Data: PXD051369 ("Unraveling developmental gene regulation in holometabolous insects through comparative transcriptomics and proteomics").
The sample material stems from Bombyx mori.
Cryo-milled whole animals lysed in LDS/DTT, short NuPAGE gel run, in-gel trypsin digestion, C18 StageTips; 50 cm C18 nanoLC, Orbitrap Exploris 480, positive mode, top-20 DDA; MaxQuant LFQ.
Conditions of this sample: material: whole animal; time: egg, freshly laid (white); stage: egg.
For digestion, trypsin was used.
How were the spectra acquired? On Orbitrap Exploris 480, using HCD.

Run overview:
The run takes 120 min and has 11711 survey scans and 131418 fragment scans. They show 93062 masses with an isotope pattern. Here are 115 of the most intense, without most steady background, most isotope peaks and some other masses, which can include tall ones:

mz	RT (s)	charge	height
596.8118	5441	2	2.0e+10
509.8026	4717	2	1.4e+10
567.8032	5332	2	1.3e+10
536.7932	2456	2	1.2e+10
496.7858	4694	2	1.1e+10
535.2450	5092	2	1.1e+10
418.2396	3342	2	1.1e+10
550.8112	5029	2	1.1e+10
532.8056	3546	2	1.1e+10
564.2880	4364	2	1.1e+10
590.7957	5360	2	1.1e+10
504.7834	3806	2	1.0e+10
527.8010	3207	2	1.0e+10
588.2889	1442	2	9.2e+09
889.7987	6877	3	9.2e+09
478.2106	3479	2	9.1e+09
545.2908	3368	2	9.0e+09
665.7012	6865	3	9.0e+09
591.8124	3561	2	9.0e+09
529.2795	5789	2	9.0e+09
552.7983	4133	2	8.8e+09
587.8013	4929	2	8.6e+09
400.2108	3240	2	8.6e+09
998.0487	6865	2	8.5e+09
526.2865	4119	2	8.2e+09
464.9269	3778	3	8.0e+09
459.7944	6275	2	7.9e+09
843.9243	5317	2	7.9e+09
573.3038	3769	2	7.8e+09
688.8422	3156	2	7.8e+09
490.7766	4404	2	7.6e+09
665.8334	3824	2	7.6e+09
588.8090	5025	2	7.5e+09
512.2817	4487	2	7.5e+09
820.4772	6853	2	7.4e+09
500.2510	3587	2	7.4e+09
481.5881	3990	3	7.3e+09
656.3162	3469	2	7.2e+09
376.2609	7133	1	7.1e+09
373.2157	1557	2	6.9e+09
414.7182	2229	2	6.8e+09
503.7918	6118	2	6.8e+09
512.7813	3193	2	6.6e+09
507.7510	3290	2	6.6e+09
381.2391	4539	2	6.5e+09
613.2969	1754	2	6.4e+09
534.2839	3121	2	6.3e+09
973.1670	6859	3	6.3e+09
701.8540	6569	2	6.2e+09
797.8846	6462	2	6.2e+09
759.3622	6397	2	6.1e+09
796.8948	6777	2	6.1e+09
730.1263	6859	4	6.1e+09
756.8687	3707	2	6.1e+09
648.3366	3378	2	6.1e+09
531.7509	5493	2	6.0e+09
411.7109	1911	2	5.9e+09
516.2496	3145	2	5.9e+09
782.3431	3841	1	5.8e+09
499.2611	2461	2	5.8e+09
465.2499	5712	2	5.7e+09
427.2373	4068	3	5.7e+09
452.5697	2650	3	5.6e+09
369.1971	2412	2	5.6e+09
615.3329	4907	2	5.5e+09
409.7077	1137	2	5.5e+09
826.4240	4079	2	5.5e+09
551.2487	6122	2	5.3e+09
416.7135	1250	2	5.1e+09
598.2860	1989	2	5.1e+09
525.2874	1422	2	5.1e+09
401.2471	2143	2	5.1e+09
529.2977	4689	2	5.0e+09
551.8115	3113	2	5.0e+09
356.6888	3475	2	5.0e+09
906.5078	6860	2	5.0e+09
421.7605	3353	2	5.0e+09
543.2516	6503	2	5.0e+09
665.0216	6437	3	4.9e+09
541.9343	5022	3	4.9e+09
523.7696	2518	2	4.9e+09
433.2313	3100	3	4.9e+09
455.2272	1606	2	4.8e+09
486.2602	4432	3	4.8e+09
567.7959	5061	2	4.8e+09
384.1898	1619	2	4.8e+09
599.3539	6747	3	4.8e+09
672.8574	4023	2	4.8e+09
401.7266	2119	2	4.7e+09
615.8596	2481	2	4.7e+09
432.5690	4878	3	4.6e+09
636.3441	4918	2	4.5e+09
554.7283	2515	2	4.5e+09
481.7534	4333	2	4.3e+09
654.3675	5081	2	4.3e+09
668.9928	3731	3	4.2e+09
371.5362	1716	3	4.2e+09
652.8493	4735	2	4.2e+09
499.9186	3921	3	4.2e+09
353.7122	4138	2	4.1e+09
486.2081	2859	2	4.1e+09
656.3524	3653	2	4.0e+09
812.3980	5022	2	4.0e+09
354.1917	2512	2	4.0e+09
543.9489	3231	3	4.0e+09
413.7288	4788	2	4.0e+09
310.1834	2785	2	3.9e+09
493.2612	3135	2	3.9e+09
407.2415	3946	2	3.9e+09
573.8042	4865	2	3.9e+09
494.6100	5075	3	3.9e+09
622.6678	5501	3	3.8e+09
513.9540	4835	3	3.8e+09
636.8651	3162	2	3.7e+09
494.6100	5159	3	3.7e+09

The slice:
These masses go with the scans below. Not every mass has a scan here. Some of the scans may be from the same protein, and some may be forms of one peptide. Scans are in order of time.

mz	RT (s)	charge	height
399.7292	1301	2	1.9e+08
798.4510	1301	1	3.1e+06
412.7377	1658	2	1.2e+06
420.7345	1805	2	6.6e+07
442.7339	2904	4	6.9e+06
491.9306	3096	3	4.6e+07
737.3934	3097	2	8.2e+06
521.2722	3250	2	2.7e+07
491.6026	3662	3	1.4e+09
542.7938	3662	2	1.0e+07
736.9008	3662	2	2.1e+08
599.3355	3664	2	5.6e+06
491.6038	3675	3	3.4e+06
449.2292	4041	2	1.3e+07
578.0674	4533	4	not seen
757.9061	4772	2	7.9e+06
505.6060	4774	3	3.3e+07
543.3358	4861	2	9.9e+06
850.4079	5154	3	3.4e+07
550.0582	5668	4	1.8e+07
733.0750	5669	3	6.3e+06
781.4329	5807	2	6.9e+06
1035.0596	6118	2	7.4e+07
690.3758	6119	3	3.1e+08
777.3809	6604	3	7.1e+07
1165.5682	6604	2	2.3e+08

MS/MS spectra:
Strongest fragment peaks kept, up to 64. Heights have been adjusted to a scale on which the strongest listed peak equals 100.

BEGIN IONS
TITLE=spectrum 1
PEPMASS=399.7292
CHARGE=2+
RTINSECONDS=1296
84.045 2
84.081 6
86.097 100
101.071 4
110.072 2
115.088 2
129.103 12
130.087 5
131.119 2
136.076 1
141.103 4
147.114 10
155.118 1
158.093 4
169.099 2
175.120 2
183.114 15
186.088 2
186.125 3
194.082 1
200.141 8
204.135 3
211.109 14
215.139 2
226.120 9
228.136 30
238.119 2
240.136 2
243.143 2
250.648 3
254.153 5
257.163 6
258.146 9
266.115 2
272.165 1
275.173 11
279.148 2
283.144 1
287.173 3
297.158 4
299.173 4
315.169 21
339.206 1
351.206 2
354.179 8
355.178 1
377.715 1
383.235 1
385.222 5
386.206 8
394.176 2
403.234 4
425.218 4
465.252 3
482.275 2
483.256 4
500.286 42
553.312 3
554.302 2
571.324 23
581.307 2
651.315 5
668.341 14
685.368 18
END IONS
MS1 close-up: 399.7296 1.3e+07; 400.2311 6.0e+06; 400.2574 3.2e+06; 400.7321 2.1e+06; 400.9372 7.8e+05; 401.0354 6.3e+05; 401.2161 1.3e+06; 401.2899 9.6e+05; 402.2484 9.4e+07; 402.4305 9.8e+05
Labelled peaks: 86.097 immonium L/I, 500.286 y4, 228.136 b2, 571.324 y5, 685.368 y6, 668.341 y6-NH3, 211.109 b2-NH3, 129.103 y1-H2O, 275.173 y2, 147.114 y1, 226.120 internal PQ, 258.146 y2-NH3, 354.179 internal PQQ, 386.206 y3-NH3, 200.141 a2, 84.081 immonium K-NH3, 257.163 y2-H2O, 385.222 y3-H2O, 130.087 y1-NH3, 141.103 internal AP-CO, 158.093 internal NA-CO, 297.158 internal APQ, 101.071 immonium Q, 425.218 internal APQQ, 403.234 y3, 483.256 y4-NH3, 299.173 b3, 250.648 y4 2+, 186.088 internal NA, 554.302 y5-NH3, 169.099 internal AP, 84.045 immonium Q-NH3, 482.275 y4-H2O, 283.144 internal NAP
Possible identities:
#1 LNAPQQK	very high
Source protein: Apolipophorins (A0A8R2AKU9)

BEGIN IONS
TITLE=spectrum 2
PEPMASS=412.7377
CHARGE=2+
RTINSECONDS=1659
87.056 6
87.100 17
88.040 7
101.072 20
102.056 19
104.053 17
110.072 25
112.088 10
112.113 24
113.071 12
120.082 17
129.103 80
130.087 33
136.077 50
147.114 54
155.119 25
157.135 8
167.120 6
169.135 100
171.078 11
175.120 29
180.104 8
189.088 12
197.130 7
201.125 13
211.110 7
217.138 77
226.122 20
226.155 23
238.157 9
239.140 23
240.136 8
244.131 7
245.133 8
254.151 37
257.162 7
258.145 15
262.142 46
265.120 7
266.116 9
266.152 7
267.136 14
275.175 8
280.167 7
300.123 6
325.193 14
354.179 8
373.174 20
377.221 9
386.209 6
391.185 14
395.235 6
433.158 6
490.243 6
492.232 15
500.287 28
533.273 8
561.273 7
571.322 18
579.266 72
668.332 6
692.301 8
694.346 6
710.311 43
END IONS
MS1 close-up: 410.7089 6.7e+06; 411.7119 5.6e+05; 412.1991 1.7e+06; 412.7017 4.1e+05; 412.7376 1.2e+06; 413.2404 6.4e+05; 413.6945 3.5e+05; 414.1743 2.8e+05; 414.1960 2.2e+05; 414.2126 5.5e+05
Relative to scan 1, the neutral mass is about 26.02 Da heavier. The peaks in common include scan 1's y1, y2, y4 and y5. Moved by the same mass: that scan's b2 to 254.151, b3 to 325.193.
Labelled peaks: 129.103 y1-H2O, 147.114 y1, 254.151 b2, 130.087 y1-NH3, 500.287 y4, 112.113 a1, 226.155 a2, 101.072 immonium Q, 571.322 y5, 258.145 y2-NH3, 325.193 b3, 354.179 internal PQQ, 275.175 y2, 533.273 b5-NH3, 257.162 y2-H2O, 668.332 y6-NH3, 386.209 y3-NH3, 87.056 immonium N
Possible identities:
#1 [Delta:H(2)C(2)]-LNAPQQK	high
Source protein: Apolipophorins (A0A8R2AKU9)

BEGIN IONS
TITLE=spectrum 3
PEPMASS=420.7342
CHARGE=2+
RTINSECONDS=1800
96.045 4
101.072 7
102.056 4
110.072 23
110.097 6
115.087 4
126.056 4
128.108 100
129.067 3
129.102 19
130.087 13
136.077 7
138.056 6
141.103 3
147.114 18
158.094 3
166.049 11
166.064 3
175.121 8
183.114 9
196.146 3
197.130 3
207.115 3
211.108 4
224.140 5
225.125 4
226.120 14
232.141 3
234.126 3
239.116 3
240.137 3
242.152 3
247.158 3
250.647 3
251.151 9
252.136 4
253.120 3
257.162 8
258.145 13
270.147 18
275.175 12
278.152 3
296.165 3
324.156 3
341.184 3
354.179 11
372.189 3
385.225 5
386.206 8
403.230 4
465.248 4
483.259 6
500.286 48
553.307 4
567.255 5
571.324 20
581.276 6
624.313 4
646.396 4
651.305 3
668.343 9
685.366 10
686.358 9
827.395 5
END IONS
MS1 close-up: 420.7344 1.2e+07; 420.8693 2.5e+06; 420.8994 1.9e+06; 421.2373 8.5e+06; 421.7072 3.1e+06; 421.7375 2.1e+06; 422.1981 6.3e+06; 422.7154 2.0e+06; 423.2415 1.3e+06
Against scan 1, the neutral mass is about 42.01 Da heavier. Recurring here: that scan's y1, y2, y3, y4, y4 2+, y5 and y6. Shifted by that mass: scan 1's b2 to 270.147, b3 to 341.184.
Labelled peaks: 128.108 a1, 500.286 y4, 571.324 y5, 129.102 y1-H2O, 147.114 y1, 270.147 b2, 226.120 internal PQ, 130.087 y1-NH3, 258.145 y2-NH3, 275.175 y2, 354.179 internal PQQ, 685.366 y6, 668.343 y6-NH3, 386.206 y3-NH3, 257.162 y2-H2O, 101.072 immonium Q, 483.259 y4-NH3, 385.225 y3-H2O, 252.136 b2-H2O, 403.230 y3, 253.120 b2-NH3, 242.152 a2, 341.184 b3, 250.647 y4 2+, 324.156 b3-NH3
Possible identities:
#1 [Acetyl]-LNAPQQK	moderate
Source protein: Apolipophorins (A0A8R2AKU9), if the peptide is right

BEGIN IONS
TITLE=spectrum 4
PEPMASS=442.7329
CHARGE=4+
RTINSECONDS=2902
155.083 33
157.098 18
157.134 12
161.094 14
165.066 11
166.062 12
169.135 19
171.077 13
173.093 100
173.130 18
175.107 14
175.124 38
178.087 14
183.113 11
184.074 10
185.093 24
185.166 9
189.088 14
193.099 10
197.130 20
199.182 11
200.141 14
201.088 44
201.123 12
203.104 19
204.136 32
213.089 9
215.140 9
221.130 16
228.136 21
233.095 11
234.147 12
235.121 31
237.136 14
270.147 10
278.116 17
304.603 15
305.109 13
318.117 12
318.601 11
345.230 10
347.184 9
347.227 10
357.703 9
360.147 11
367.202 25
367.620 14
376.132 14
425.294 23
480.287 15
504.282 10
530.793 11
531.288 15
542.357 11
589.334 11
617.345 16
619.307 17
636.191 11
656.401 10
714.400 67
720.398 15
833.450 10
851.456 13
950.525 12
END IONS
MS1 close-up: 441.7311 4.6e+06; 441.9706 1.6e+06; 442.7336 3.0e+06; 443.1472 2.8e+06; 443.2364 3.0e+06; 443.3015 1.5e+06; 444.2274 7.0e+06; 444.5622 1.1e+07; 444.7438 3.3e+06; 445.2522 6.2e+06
Labelled peaks: 173.093 a2, 714.400 y6, 201.088 b2, 204.136 y2, 367.202 y3, 617.345 y5, 531.288 y9-NH3 2+, 480.287 y4, 851.456 y7, 950.525 y8, 589.334 y10 2+, 357.703 y6 2+
Possible identities:
#1 AETTSTVQVHPHLYGK	moderate

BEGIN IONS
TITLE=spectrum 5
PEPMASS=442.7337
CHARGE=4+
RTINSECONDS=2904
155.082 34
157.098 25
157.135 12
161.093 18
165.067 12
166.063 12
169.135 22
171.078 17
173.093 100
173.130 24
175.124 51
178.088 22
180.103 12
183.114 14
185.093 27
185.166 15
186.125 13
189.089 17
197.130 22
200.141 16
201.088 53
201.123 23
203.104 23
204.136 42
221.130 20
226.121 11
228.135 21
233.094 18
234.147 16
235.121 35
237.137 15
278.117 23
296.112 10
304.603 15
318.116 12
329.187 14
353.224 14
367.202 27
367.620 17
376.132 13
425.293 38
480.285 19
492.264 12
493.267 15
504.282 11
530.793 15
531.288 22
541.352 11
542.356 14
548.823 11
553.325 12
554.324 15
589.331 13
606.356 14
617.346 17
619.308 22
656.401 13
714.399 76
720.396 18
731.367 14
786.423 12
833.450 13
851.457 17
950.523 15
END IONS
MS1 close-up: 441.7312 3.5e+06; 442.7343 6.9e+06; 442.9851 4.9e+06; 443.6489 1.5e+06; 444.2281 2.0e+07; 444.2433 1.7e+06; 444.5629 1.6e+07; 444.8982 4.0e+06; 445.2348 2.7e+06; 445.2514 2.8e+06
Labelled peaks: 173.093 a2, 714.399 y6, 201.088 b2, 204.136 y2, 367.202 y3, 531.288 y9-NH3 2+, 480.285 y4, 617.346 y5, 851.457 y7, 950.523 y8, 329.187 internal TVQ, 589.331 y10 2+, 186.125 y2-H2O
Possible identities:
#1 AETTSTVQVHPHLYGK	moderate

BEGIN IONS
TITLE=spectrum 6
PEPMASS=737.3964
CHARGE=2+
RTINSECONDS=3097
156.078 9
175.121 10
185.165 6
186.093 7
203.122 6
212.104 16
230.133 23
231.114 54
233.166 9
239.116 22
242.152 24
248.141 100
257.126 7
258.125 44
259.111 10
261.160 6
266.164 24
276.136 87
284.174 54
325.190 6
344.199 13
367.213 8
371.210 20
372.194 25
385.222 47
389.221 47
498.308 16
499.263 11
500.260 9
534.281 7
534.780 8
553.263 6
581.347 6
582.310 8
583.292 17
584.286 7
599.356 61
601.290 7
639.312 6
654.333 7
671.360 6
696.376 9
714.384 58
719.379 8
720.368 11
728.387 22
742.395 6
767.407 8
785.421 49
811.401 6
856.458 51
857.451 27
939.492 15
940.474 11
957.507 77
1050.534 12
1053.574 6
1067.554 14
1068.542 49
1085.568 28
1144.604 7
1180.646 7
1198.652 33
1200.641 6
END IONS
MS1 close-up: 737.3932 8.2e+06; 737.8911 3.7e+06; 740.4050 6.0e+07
Labelled peaks: 248.141 a2, 276.136 b2, 957.507 y9, 599.356 y5, 714.384 y6, 284.174 y2, 856.458 y8, 785.421 y7, 1068.542 y10-NH3, 389.221 b3, 385.222 y3, 258.125 b2-H2O, 1198.652 y11, 1085.568 y10, 372.194 b3-NH3, 266.164 y2-H2O, 242.152 internal IQ, 728.387 prec-H2O 2+, 239.116 internal TH, 371.210 b3-H2O, 498.308 y4, 939.492 y9-H2O, 1067.554 y10-H2O, 940.474 y9-NH3, 259.111 b2-NH3, 233.166 internal FI-CO, 696.376 y6-H2O, 534.780 y10-H2O 2+ M+1, 767.407 y7-H2O, 367.213 y3-H2O, 1180.646 y11-H2O, 534.281 y10-H2O 2+, 581.347 y5-H2O, 671.360 b6-H2O, 742.395 b7-H2O, 261.160 internal FI
Possible identities:
#1 QFIQTAAN[Deamidated]TITHK	very high
Source protein: Apolipophorins (A0A8R2AKU9)

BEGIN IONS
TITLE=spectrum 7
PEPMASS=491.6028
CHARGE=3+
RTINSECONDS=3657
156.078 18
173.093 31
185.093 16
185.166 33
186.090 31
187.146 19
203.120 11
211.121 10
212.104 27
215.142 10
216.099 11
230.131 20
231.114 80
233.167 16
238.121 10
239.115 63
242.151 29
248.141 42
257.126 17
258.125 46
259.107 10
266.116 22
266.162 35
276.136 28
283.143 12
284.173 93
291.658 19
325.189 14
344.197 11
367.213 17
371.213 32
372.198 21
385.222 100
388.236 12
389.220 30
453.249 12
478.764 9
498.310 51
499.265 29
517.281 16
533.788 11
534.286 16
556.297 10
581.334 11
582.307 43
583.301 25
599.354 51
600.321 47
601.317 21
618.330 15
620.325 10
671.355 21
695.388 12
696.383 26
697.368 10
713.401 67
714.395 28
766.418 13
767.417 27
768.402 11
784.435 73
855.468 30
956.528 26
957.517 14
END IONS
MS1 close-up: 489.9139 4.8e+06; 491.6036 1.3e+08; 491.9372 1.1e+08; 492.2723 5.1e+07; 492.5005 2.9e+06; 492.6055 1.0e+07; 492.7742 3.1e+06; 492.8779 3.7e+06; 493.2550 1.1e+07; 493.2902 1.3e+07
Compared with scan 6, this peptide measures about 0.99 Da lighter. Recurring here: scan 6's b2, b3, y2, y3, y4 and y5. Shifted by that mass: that scan's y6 to 713.401, y7 to 784.435, y8 to 855.468, y9 to 956.528.
Labelled peaks: 385.222 y3, 284.173 y2, 784.435 y7, 713.401 y6, 239.115 internal TH, 599.354 y5, 498.310 y4, 600.321 b5-H2O, 258.125 b2-H2O, 248.141 a2, 266.162 y2-H2O, 371.213 b3-H2O, 173.093 internal TA, 186.090 internal AN, 855.468 y8, 389.220 b3, 242.151 internal IQ, 499.265 b4-H2O, 276.136 b2, 767.417 y7-NH3, 956.528 y9, 671.355 b6-H2O, 372.198 b3-NH3, 187.146 internal TI-CO, 257.126 internal AAN, 367.213 y3-H2O, 534.286 y10-NH3 2+, 517.281 b4, 618.330 b5, 766.418 y7-H2O, 695.388 y6-H2O, 453.249 internal TITH, 533.788 y10-H2O 2+, 216.099 internal NT, 211.121 internal TH-CO, 259.107 b2-NH3, 215.142 internal TI, 478.764 y9 2+
Possible identities:
#1 QFIQTAANTITHK	very high
Source protein: Apolipophorins (A0A8R2AKU9)

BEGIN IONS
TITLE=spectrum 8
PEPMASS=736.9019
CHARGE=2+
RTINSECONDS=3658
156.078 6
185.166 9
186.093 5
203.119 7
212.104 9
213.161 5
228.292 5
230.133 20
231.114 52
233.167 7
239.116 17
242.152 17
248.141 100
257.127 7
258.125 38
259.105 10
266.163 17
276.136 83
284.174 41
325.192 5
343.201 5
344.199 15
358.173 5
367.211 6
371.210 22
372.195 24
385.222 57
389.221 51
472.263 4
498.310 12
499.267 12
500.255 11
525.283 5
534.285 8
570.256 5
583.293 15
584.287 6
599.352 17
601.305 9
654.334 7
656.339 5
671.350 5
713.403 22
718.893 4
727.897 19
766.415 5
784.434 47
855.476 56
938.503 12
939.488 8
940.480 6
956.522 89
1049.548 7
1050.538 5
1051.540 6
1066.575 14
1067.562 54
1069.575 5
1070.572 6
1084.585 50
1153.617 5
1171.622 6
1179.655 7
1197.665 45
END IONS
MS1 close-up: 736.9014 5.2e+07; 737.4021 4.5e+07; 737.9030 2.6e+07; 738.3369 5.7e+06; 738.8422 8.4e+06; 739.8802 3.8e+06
Same neutral mass as scan 7, in a different charge state and at about the same time. Recurring here: scan 7's y2, y3, y4, y5, y6, y7, y8 and y9.
Labelled peaks: 248.141 a2, 956.522 y9, 276.136 b2, 385.222 y3, 855.476 y8, 1067.562 y10-NH3, 389.221 b3, 1084.585 y10, 784.434 y7, 1197.665 y11, 284.174 y2, 258.125 b2-H2O, 372.195 b3-NH3, 371.210 b3-H2O, 713.403 y6, 727.897 prec-H2O 2+, 266.163 y2-H2O, 599.352 y5, 239.116 internal TH, 242.152 internal IQ, 1066.575 y10-H2O, 938.503 y9-H2O, 499.267 b4-H2O, 498.310 y4, 500.255 b4-NH3, 601.305 b5-NH3, 939.488 y9-NH3, 534.285 y10-NH3 2+, 1179.655 y11-H2O, 257.127 internal AAN, 1070.572 b10-H2O, 367.211 y3-H2O, 1171.622 b11-H2O, 671.350 b6-H2O, 325.192 internal IQT-H2O, 343.201 internal IQT, 358.173 internal TAAN
Possible identities:
#1 QFIQTAANTITHK	very high
Source protein: Apolipophorins (A0A8R2AKU9)

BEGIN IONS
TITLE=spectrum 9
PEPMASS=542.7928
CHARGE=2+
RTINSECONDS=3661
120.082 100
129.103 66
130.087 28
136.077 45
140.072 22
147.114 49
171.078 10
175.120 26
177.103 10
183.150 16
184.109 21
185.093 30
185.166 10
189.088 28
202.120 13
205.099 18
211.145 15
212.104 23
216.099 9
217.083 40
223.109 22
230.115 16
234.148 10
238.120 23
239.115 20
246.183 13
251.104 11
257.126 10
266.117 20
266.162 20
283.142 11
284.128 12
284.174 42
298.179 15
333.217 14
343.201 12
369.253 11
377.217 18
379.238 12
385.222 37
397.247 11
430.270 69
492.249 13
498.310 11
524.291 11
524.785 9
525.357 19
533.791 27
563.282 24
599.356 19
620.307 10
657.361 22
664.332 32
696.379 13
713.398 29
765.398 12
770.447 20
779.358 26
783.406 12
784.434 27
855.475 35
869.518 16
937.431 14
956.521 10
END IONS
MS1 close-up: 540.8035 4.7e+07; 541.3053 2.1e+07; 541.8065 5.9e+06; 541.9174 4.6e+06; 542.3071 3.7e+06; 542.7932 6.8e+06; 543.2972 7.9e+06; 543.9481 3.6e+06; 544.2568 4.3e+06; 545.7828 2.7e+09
Compared with scan 7, the neutral mass is about 388.22 Da lighter. The two peak together, so the shorter may have broken off the longer in the ion source. The peaks in common include that scan's y2, y3, y4, y5, y6, y7, y8 and y9. Shifted by that mass: that scan's b5 to 230.115 (b2 here).
Labelled peaks: 129.103 y1-H2O, 147.114 y1, 284.174 y2, 385.222 y3, 855.475 y8, 713.398 y6, 130.087 y1-NH3, 784.434 y7, 533.791 prec-H2O 2+, 212.104 b2-H2O, 266.162 y2-H2O, 599.356 y5, 230.115 b2, 696.379 y6-NH3, 202.120 a2, 783.406 b8-H2O, 284.128 b3-NH3, 283.142 b3-H2O, 498.310 y4, 956.521 y9, 257.126 internal AAN
Possible identities:
#1 QTAANTITHK	very high
Source protein: Apolipophorins (A0A8R2AKU9)

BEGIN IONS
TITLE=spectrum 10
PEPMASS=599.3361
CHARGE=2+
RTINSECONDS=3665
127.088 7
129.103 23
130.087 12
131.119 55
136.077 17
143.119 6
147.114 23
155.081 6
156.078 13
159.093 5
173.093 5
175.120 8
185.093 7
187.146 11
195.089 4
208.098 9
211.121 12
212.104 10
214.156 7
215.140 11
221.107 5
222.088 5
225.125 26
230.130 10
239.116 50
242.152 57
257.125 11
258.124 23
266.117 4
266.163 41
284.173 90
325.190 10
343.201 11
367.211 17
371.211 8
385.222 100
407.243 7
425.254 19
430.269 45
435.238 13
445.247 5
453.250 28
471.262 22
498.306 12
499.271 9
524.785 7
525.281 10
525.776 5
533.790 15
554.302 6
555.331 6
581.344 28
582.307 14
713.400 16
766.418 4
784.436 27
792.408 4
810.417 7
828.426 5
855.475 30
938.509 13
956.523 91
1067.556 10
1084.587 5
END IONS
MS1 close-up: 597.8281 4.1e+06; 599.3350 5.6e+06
Compared with scan 9, this peptide measures about 113.09 Da heavier. The two peak together, so the shorter may have broken off the longer in the ion source. Shared peaks include scan 9's y1, y2, y3, y4, y6, y7, y8 and y9. Shifted by that mass: scan 9's b2 to 343.201 (b3 here).
Labelled peaks: 385.222 y3, 956.523 y9, 284.173 y2, 242.152 b2, 239.116 internal TH, 266.163 y2-H2O, 855.475 y8, 581.344 y5-H2O, 453.250 internal TITH, 784.436 y7, 225.125 b2-NH3, 147.114 y1, 129.103 y1-H2O, 367.211 y3-H2O, 713.400 y6, 533.790 y10-H2O 2+, 938.509 y9-H2O, 211.121 internal TH-CO, 130.087 y1-NH3, 498.306 y4, 187.146 internal TI-CO, 215.140 internal TI, 343.201 b3, 257.125 internal AAN, 1067.556 y10-NH3, 325.190 b3-H2O, 214.156 a2, 221.107 internal TH-H2O, 1084.587 y10, 173.093 internal TA
Possible identities:
#1 IQTAANTITHK	very high
Source protein: Apolipophorins (A0A8R2AKU9)

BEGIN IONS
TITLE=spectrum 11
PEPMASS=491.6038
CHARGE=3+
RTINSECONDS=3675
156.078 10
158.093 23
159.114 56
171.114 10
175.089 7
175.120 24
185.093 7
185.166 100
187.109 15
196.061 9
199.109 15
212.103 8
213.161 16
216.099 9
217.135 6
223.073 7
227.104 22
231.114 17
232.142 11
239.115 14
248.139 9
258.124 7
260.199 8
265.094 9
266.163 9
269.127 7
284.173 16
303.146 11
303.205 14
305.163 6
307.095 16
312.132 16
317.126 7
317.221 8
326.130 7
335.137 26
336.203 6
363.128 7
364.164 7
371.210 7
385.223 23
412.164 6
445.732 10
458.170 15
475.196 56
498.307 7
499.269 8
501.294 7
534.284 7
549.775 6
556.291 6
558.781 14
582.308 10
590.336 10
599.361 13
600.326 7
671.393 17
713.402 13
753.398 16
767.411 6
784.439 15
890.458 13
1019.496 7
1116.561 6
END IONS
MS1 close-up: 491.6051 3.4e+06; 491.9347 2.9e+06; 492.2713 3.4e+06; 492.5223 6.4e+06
Same neutral mass as scan 8, at another charge and at about the same time. Recurring here: that scan's y2, y3, y4, y5, y6 and y7.
Labelled peaks: 385.223 y3, 284.173 y2, 784.439 y7, 713.402 y6, 599.361 y5, 590.336 y11-H2O 2+, 248.139 a2, 266.163 y2-H2O, 499.269 b4-H2O, 498.307 y4, 258.124 b2-H2O, 600.326 b5-H2O, 371.210 b3-H2O, 534.284 y10-NH3 2+, 767.411 y7-NH3
Possible identities:
#1 QFIQTAANTITHK	very high
Source protein: Apolipophorins (A0A8R2AKU9)

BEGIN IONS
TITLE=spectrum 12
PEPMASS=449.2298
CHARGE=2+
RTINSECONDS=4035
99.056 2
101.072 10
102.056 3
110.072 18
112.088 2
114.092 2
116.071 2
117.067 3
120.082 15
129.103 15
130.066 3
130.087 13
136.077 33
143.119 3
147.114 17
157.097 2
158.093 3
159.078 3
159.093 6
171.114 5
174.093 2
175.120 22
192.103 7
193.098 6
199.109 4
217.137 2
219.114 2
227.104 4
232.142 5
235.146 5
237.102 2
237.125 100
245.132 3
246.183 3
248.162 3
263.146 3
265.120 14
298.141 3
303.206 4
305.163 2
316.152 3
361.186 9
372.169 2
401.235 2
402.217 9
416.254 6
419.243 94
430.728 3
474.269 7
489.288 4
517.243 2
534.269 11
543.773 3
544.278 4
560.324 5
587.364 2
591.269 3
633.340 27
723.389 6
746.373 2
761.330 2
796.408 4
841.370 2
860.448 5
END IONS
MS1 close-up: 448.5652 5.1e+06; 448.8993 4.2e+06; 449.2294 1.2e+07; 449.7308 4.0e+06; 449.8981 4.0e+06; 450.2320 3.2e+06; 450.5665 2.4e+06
Labelled peaks: 237.125 a2, 419.243 y3, 136.077 immonium Y, 633.340 y5, 175.120 y1, 120.082 immonium F, 265.120 b2, 534.269 y4, 402.217 y3-NH3, 796.408 y6, 158.093 y1-NH3, 245.132 internal PF, 217.137 internal PF-CO, 401.235 y3-H2O, 112.088 immonium R-NH3, 305.163 y2-NH3, 517.243 y4-NH3
Possible identities:
#1 TYVDPFR	very high
Source protein: Apolipophorins (A0A8R2AKU9)

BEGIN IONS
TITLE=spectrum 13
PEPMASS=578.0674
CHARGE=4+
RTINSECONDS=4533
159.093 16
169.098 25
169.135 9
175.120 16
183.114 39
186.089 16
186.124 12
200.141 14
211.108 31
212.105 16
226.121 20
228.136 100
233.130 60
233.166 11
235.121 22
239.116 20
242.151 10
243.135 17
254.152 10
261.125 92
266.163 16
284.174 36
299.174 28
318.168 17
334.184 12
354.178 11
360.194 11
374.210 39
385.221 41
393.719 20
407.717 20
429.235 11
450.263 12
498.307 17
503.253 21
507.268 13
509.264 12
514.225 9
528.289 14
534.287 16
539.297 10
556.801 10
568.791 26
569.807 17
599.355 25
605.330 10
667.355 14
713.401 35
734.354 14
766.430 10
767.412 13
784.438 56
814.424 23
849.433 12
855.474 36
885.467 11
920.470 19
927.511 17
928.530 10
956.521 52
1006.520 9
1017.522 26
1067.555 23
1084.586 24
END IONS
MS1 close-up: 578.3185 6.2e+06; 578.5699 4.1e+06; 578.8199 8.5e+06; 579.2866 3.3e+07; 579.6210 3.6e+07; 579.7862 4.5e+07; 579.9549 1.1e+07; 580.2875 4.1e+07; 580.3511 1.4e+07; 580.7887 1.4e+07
Relative to scan 11, the neutral mass is about 836.45 Da heavier. The peaks in common include that scan's y2, y3, y4, y5, y6 and y7.
Labelled peaks: 228.136 b2, 784.438 y7, 956.521 y9, 385.221 y3, 855.474 y8, 284.174 y2, 713.401 y6, 211.108 b2-NH3, 299.174 b3, 599.355 y5, 1084.586 y10, 1067.555 y10-NH3, 814.424 internal PQQK[Carbamidomethyl]QF, 498.307 y4, 534.287 y10-NH3 2+, 266.163 y2-H2O, 200.141 a2, 667.355 internal PQQK[Carbamidomethyl]Q, 767.412 y7-NH3, 354.178 internal PQQ, 539.297 internal PQQK[Carbamidomethyl], 556.801 b9 2+, 766.430 y7-H2O
Possible identities:
#1 LNAPQQK[Carbamidomethyl]QFIQTAANTITHK	moderate
Source protein: Apolipophorins (A0A8R2AKU9), if the peptide is right

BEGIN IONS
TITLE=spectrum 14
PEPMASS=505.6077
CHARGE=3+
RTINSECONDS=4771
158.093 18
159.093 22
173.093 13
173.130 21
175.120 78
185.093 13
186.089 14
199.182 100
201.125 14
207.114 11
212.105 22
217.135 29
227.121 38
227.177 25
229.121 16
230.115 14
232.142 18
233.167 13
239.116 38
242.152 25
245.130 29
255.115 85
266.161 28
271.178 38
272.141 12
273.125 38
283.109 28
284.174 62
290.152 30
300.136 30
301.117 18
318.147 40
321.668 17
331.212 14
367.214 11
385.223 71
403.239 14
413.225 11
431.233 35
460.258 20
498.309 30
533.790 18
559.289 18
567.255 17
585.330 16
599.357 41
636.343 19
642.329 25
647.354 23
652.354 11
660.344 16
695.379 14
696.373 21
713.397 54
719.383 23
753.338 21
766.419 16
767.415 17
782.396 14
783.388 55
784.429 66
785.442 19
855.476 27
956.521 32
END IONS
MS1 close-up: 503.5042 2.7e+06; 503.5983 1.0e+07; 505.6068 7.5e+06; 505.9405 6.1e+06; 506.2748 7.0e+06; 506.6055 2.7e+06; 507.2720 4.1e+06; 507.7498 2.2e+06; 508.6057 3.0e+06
Against scan 11, this peptide measures about 42.01 Da heavier. Shared peaks include scan 11's y2, y3, y4, y5, y6 and y7.
Labelled peaks: 385.223 y3, 784.429 y7, 284.174 y2, 713.397 y6, 599.357 y5, 318.147 b2, 239.116 internal TH, 431.233 b3, 956.521 y9, 498.309 y4, 290.152 a2, 300.136 b2-H2O, 266.161 y2-H2O, 855.476 y8, 642.329 b5-H2O, 242.152 internal IQ, 212.105 internal QT-H2O, 696.373 y6-NH3, 158.093 internal AN-CO, 533.790 y10-H2O 2+, 301.117 b2-NH3, 559.289 b4, 767.415 y7-NH3, 766.419 y7-H2O, 660.344 b5, 695.379 y6-H2O, 186.089 internal AN, 230.115 internal QT, 403.239 a3, 173.093 internal TA, 413.225 b3-H2O, 367.214 y3-H2O
Possible identities:
#1 [Acetyl]-QFIQTAANTITHK	high
Source protein: Apolipophorins (A0A8R2AKU9)

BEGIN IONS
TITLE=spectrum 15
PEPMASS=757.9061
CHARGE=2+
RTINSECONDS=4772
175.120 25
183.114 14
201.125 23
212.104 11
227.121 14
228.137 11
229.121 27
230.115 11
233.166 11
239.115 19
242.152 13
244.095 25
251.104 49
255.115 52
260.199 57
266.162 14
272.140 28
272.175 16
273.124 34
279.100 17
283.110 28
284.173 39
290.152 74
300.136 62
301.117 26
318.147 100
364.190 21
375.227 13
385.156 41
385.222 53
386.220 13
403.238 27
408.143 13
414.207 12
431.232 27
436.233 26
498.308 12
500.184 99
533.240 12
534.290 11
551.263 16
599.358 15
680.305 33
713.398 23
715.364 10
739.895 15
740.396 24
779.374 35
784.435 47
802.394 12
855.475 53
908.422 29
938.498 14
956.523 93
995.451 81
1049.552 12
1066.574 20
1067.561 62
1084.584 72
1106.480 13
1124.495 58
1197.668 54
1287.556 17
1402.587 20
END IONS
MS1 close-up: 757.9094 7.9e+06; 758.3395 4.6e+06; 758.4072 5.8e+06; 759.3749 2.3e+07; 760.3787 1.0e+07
The same neutral mass as scan 14, at another charge and at about the same time. The peaks in common include scan 14's y2, y3, y4, y5, y6, y7, y8 and y9.
Labelled peaks: 318.147 b2, 956.523 y9, 290.152 a2, 1084.584 y10, 1067.561 y10-NH3, 300.136 b2-H2O, 1197.668 y11, 385.222 y3, 855.475 y8, 784.435 y7, 284.173 y2, 431.232 b3, 403.238 a3, 301.117 b2-NH3, 713.398 y6, 1066.574 y10-H2O, 239.115 internal TH, 599.358 y5, 266.162 y2-H2O, 242.152 internal IQ, 498.308 y4, 414.207 b3-NH3, 230.115 internal QT, 212.104 internal QT-H2O
Possible identities:
#1 [Acetyl]-QFIQTAANTITHK	low
Source protein: Apolipophorins (A0A8R2AKU9), if the peptide is right

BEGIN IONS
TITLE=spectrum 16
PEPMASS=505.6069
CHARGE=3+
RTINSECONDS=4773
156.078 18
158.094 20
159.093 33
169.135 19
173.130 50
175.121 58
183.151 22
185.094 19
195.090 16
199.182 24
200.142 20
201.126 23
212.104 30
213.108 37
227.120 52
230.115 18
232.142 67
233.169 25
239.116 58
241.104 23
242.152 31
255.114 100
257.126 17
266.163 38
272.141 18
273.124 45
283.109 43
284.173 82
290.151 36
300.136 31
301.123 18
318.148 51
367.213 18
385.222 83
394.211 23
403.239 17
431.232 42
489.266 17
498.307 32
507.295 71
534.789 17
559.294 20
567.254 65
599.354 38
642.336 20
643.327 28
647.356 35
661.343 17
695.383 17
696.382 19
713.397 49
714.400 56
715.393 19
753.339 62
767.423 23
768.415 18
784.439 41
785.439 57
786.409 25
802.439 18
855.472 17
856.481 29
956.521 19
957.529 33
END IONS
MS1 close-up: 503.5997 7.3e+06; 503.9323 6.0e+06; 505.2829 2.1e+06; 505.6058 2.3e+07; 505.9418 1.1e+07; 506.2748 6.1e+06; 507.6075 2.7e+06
The same precursor as scan 14 and at about the same time. Shared peaks include scan 14's y2, y3, y4, y5, y6, y7, y8 and y9.
Labelled peaks: 385.222 y3, 284.173 y2, 318.148 b2, 713.397 y6, 431.232 b3, 784.439 y7, 266.163 y2-H2O, 599.354 y5, 290.151 a2, 498.307 y4, 300.136 b2-H2O, 559.294 b4, 642.336 b5-H2O, 956.521 y9, 696.382 y6-NH3, 301.123 b2-NH3, 367.213 y3-H2O, 855.472 y8, 695.383 y6-H2O, 403.239 a3, 257.126 internal AAN
Possible identities:
#1 [Acetyl]-QFIQTAANTITHK	high
Source protein: Apolipophorins (A0A8R2AKU9)

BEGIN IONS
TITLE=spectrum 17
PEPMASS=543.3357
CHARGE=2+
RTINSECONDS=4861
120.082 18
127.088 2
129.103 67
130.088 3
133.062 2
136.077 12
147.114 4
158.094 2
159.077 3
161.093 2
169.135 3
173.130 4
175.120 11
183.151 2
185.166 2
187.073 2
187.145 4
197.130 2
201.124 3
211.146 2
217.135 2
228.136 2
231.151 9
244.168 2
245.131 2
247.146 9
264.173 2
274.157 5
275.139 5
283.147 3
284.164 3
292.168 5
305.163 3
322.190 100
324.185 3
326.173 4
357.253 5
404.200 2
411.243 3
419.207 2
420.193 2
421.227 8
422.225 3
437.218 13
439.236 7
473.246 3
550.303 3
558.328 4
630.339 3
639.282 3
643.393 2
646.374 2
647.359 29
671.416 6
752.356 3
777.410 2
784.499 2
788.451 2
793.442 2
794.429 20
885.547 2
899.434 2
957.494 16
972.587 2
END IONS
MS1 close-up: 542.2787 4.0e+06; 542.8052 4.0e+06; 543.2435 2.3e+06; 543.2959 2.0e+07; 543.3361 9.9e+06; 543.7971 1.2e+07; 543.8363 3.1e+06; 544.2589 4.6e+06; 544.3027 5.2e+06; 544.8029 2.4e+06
Labelled peaks: 129.103 y1-H2O, 671.416 y6, 147.114 y1, 558.328 y5, 173.130 a2, 284.164 b3-H2O, 130.088 y1-NH3, 201.124 b2, 972.587 y9, 885.547 y8, 784.499 y7, 244.168 y2
Possible identities:
#1 LSTIIADKPK	high
Source protein: Uncharacterized protein (A0A8R2HR56)

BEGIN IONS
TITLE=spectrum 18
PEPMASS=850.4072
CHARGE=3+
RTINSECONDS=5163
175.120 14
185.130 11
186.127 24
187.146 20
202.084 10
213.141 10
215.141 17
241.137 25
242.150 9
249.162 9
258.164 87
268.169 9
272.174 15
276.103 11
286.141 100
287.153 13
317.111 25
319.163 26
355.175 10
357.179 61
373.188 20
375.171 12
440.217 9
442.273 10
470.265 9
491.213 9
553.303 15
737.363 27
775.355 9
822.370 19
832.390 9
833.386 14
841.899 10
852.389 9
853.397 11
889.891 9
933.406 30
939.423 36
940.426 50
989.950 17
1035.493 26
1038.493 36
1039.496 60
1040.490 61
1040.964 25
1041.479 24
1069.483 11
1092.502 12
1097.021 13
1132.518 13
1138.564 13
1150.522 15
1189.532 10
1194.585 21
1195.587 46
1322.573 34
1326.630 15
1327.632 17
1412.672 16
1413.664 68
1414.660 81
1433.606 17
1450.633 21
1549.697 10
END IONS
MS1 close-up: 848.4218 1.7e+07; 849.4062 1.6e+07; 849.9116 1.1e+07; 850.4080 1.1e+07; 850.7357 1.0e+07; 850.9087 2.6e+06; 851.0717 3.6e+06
Labelled peaks: 286.141 b3, 1040.490 y18 2+, 357.179 b4, 933.406 y16 2+, 989.950 y17 2+, 553.303 b6-H2O, 175.120 y1, 1097.021 y19 2+, 1132.518 y20 2+, 470.265 b5
Possible identities:
#1 TSPAITIASYFDTGNYAAETHYR	high
Source protein: Uncharacterized protein (A0A8R2HR56)
Further peaks fit a co-eluting peptide: WVSMGVVSDGSYGTPR (2+), giving 272.174 y2, 373.188 b3, 737.363 y7, 852.389 y8, 939.423 y9, 1038.493 y10, 1194.585 y12

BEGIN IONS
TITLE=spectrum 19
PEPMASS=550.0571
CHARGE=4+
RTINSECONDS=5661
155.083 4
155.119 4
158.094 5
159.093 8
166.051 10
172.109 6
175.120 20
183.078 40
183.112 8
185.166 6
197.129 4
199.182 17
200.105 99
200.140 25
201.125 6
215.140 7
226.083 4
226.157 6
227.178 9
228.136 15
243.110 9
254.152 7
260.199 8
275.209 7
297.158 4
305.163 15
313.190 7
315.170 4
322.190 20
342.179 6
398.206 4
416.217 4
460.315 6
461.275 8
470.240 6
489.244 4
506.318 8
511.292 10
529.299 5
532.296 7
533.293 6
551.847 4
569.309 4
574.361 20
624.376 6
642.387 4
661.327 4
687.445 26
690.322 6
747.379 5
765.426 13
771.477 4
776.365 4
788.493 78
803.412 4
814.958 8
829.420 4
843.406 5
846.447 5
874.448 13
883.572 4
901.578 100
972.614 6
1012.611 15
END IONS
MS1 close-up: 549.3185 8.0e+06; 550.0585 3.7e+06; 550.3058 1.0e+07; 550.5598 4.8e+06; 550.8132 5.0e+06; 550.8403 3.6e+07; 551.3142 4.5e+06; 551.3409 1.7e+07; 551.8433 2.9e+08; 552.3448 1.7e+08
Labelled peaks: 687.445 y6, 200.140 a2, 574.361 y5, 228.136 b2, 765.426 y14 2+, 814.958 y15 2+, 461.275 y4, 275.209 y2, 972.614 y9, 342.179 b3, 470.240 b4, 747.379 b14-NH3 2+, 569.309 b5
Possible identities:
#1 NLNQVVGFSEHSVVLLGEKK	very high
Source protein: Apolipophorins (A0A8R2AKU9)
Further peaks fit a co-eluting peptide: AQITLNSILK (2+), giving 200.105 b2, 260.199 y2, 313.190 b3, 460.315 y4, 788.493 y7, 901.578 y8

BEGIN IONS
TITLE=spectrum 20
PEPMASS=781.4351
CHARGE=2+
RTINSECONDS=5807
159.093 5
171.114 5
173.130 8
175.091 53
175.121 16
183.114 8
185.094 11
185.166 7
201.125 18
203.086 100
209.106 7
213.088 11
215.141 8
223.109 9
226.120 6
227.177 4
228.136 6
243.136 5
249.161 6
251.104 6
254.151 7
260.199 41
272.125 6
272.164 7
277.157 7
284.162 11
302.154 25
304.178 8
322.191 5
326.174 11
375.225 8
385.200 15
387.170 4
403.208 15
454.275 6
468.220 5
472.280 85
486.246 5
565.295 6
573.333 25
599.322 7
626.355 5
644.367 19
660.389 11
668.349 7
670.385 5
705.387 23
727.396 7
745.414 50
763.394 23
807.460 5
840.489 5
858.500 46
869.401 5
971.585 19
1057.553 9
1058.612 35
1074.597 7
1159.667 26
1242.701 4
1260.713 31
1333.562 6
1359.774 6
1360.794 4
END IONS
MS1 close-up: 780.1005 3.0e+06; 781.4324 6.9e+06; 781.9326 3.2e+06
Labelled peaks: 203.086 b2, 472.280 y4, 175.091 a2, 745.414 y7, 858.500 y8, 260.199 y2, 1058.612 y10, 1260.713 y12, 1159.667 y11, 573.333 y5, 302.154 b3, 971.585 y9, 644.367 y6, 201.125 internal VT, 403.208 b4, 185.094 internal PD-CO, 213.088 internal PD, 326.174 internal PDL, 183.114 internal VT-H2O, 375.225 y3, 173.130 internal VT-CO, 215.141 internal IT, 254.151 internal AVT-H2O, 727.396 y7-H2O, 272.164 internal AVT, 454.275 y4-H2O, 1359.774 y13, 171.114 internal AV, 626.355 y6-H2O, 486.246 b5-H2O, 840.489 y8-H2O, 227.177 internal LI, 1242.701 y12-H2O
Possible identities:
#1 MAVTTSLITATPDLK	very high
Source protein: Apolipophorins (A0A8R2AKU9)

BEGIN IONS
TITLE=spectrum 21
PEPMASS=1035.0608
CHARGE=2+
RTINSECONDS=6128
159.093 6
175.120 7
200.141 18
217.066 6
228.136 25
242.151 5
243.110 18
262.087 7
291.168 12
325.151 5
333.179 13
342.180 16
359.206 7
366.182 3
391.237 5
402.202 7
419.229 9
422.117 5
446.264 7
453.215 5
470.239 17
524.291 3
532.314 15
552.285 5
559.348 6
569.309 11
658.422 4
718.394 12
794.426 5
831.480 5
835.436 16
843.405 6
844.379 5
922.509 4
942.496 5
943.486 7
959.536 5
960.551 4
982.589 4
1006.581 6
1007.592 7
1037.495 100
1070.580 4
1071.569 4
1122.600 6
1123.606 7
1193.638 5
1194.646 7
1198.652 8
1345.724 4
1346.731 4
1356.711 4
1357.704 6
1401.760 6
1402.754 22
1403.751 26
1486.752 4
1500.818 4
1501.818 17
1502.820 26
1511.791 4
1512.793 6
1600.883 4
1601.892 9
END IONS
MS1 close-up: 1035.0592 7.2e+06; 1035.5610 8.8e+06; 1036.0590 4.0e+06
Compared with scan 19, this peptide measures about 128.09 Da lighter. Shared peaks include scan 19's b2, b3, b4 and b5. Shifted by that mass: that scan's y4 to 333.179 (y3 here), y5 to 446.264 (y4 here), y6 to 559.348 (y5 here).
Labelled peaks: 228.136 b2, 200.141 a2, 470.239 b4, 342.180 b3, 333.179 y3, 569.309 b5, 446.264 y4, 559.348 y5, 552.285 b5-NH3, 453.215 b4-NH3, 325.151 b3-NH3, 658.422 y6, 1500.818 y14
Possible identities:
#1 NLNQVVGFSEHSVVLLGEK	very high
Source protein: Apolipophorins (A0A8R2AKU9)

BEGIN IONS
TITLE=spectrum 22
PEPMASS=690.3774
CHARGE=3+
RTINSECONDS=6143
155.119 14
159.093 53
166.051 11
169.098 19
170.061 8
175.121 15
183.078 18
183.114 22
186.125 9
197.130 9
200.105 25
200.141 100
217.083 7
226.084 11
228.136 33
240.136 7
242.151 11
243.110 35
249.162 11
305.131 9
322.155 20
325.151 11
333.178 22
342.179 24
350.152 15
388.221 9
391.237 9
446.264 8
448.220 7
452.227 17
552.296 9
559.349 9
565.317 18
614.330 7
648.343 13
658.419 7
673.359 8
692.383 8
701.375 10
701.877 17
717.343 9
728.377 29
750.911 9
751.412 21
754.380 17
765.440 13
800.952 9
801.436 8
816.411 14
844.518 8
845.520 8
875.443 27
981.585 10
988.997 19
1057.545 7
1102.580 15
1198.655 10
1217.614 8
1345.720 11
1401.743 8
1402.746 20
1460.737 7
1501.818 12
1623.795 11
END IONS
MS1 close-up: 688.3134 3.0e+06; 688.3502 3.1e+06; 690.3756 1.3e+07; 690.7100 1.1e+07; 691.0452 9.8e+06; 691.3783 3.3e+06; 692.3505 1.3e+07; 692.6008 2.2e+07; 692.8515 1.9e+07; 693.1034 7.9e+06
Same neutral mass as scan 21, at another charge and at about the same time. Shared peaks include that scan's b2, b3, y3, y4, y5 and y6.
Labelled peaks: 200.141 a2, 228.136 b2, 342.179 b3, 333.178 y3, 452.227 b4-H2O, 325.151 b3-NH3, 981.585 y9, 701.375 y13 2+, 750.911 y14 2+, 559.349 y5, 446.264 y4, 845.520 y8 M+1, 844.518 y8, 1401.743 y13, 658.419 y6
Possible identities:
#1 NLNQVVGFSEHSVVLLGEK	very high
Source protein: Apolipophorins (A0A8R2AKU9)

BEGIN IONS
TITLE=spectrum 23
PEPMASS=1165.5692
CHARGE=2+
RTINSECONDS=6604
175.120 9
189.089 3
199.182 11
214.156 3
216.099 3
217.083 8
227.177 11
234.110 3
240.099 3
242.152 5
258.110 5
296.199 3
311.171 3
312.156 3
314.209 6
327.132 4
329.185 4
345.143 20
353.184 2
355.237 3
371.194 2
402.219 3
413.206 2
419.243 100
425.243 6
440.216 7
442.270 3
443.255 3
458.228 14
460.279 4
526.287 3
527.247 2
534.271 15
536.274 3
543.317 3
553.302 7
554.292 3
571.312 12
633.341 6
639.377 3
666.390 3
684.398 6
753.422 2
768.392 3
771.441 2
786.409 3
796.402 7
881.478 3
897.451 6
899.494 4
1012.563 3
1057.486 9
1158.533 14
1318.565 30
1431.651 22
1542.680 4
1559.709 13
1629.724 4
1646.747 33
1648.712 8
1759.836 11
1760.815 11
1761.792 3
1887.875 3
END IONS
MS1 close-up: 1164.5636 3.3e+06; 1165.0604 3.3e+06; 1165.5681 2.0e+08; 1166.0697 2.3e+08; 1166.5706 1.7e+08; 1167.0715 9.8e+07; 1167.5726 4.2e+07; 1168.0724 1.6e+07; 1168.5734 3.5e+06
Relative to scan 12, the neutral mass is about 1432.68 Da heavier. Recurring here: that scan's y1, y3, y4, y5 and y6.
Labelled peaks: 419.243 y3, 1646.747 y13, 1318.565 y10, 1431.651 y11, 345.143 internal SEQ, 534.271 y4, 458.228 internal LSEQ, 1158.533 y9, 1559.709 y12, 571.312 b5, 1759.836 y14, 199.182 a2, 227.177 b2, 175.120 y1, 1057.486 y8, 217.083 internal SE, 796.402 y6, 553.302 b5-H2O, 633.341 y5, 684.398 b6, 897.451 y7, 314.209 b3, 425.243 b4-H2O, 258.110 internal EQ, 242.152 internal QL, 329.185 internal QLS, 1542.680 y12-NH3, 1629.724 y13-NH3, 899.494 b8, 327.132 internal SEQ-H2O, 240.099 internal EQ-H2O, 1887.875 y15, 666.390 b6-H2O, 402.219 y3-NH3, 443.255 b4, 881.478 b8-H2O, 554.292 b5-NH3, 312.156 internal VDP, 296.199 b3-H2O, 442.270 internal LSQL, 311.171 internal QLS-H2O, 543.317 a5, 214.156 internal QL-CO, 189.089 internal SE-CO, 216.099 internal SQ, 353.184 internal EQL-H2O, 753.422 b7-H2O, 371.194 internal EQL
Possible identities:
#1 LLSEQLSQLC[Carbamidomethyl]TC[Carbamidomethyl]TYVDPFR	very high
Source protein: Apolipophorins (A0A8R2AKU9)

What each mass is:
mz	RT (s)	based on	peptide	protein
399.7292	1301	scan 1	LNAPQQK	Apolipophorins (A0A8R2AKU9)
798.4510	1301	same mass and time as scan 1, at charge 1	LNAPQQK	Apolipophorins (A0A8R2AKU9)
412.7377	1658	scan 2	[Delta:H(2)C(2)]-LNAPQQK	Apolipophorins (A0A8R2AKU9)
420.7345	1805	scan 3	[Acetyl]-LNAPQQK (uncertain)	Apolipophorins (A0A8R2AKU9), if the peptide is right
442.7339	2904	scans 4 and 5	AETTSTVQVHPHLYGK (uncertain)	-
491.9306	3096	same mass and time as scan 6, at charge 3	QFIQTAAN[Deamidated]TITHK	Apolipophorins (A0A8R2AKU9)
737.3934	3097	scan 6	QFIQTAAN[Deamidated]TITHK	Apolipophorins (A0A8R2AKU9)
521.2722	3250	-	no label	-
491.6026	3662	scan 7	QFIQTAANTITHK	Apolipophorins (A0A8R2AKU9)
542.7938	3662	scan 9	QTAANTITHK	Apolipophorins (A0A8R2AKU9)
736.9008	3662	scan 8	QFIQTAANTITHK	Apolipophorins (A0A8R2AKU9)
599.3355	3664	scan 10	IQTAANTITHK	Apolipophorins (A0A8R2AKU9)
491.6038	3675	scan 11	QFIQTAANTITHK	Apolipophorins (A0A8R2AKU9)
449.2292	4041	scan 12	TYVDPFR	Apolipophorins (A0A8R2AKU9)
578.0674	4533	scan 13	LNAPQQK[Carbamidomethyl]QFIQTAANTITHK (uncertain)	Apolipophorins (A0A8R2AKU9), if the peptide is right
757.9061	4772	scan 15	[Acetyl]-QFIQTAANTITHK (uncertain)	Apolipophorins (A0A8R2AKU9), if the peptide is right
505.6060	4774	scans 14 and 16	[Acetyl]-QFIQTAANTITHK	Apolipophorins (A0A8R2AKU9)
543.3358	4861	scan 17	LSTIIADKPK	Uncharacterized protein (A0A8R2HR56)
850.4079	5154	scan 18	TSPAITIASYFDTGNYAAETHYR	Uncharacterized protein (A0A8R2HR56)
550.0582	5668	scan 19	NLNQVVGFSEHSVVLLGEKK	Apolipophorins (A0A8R2AKU9)
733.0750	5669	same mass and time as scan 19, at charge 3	NLNQVVGFSEHSVVLLGEKK	Apolipophorins (A0A8R2AKU9)
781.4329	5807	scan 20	MAVTTSLITATPDLK	Apolipophorins (A0A8R2AKU9)
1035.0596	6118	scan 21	NLNQVVGFSEHSVVLLGEK	Apolipophorins (A0A8R2AKU9)
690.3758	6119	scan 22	NLNQVVGFSEHSVVLLGEK	Apolipophorins (A0A8R2AKU9)
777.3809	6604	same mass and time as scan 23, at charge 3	LLSEQLSQLC[Carbamidomethyl]TC[Carbamidomethyl]TYVDPFR	Apolipophorins (A0A8R2AKU9)
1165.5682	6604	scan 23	LLSEQLSQLC[Carbamidomethyl]TC[Carbamidomethyl]TYVDPFR	Apolipophorins (A0A8R2AKU9)

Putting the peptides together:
- Scans 1, 2, 6, 7, 8, 9, 10, 11, 12, 14, 16, 19, 20, 21, 22 and 23: 9 peptides of Apolipophorins (A0A8R2AKU9). These scans cover residues 3180-3194, 3200-3219 and 3258-3296 of its 3314 residues. Scans 3, 13 and 15 may belong here too.
- Scans 17 and 18: 2 peptides of Uncharacterized protein (A0A8R2HR56). These scans cover residues 1117-1126 and 1424-1446 of its 2450 residues.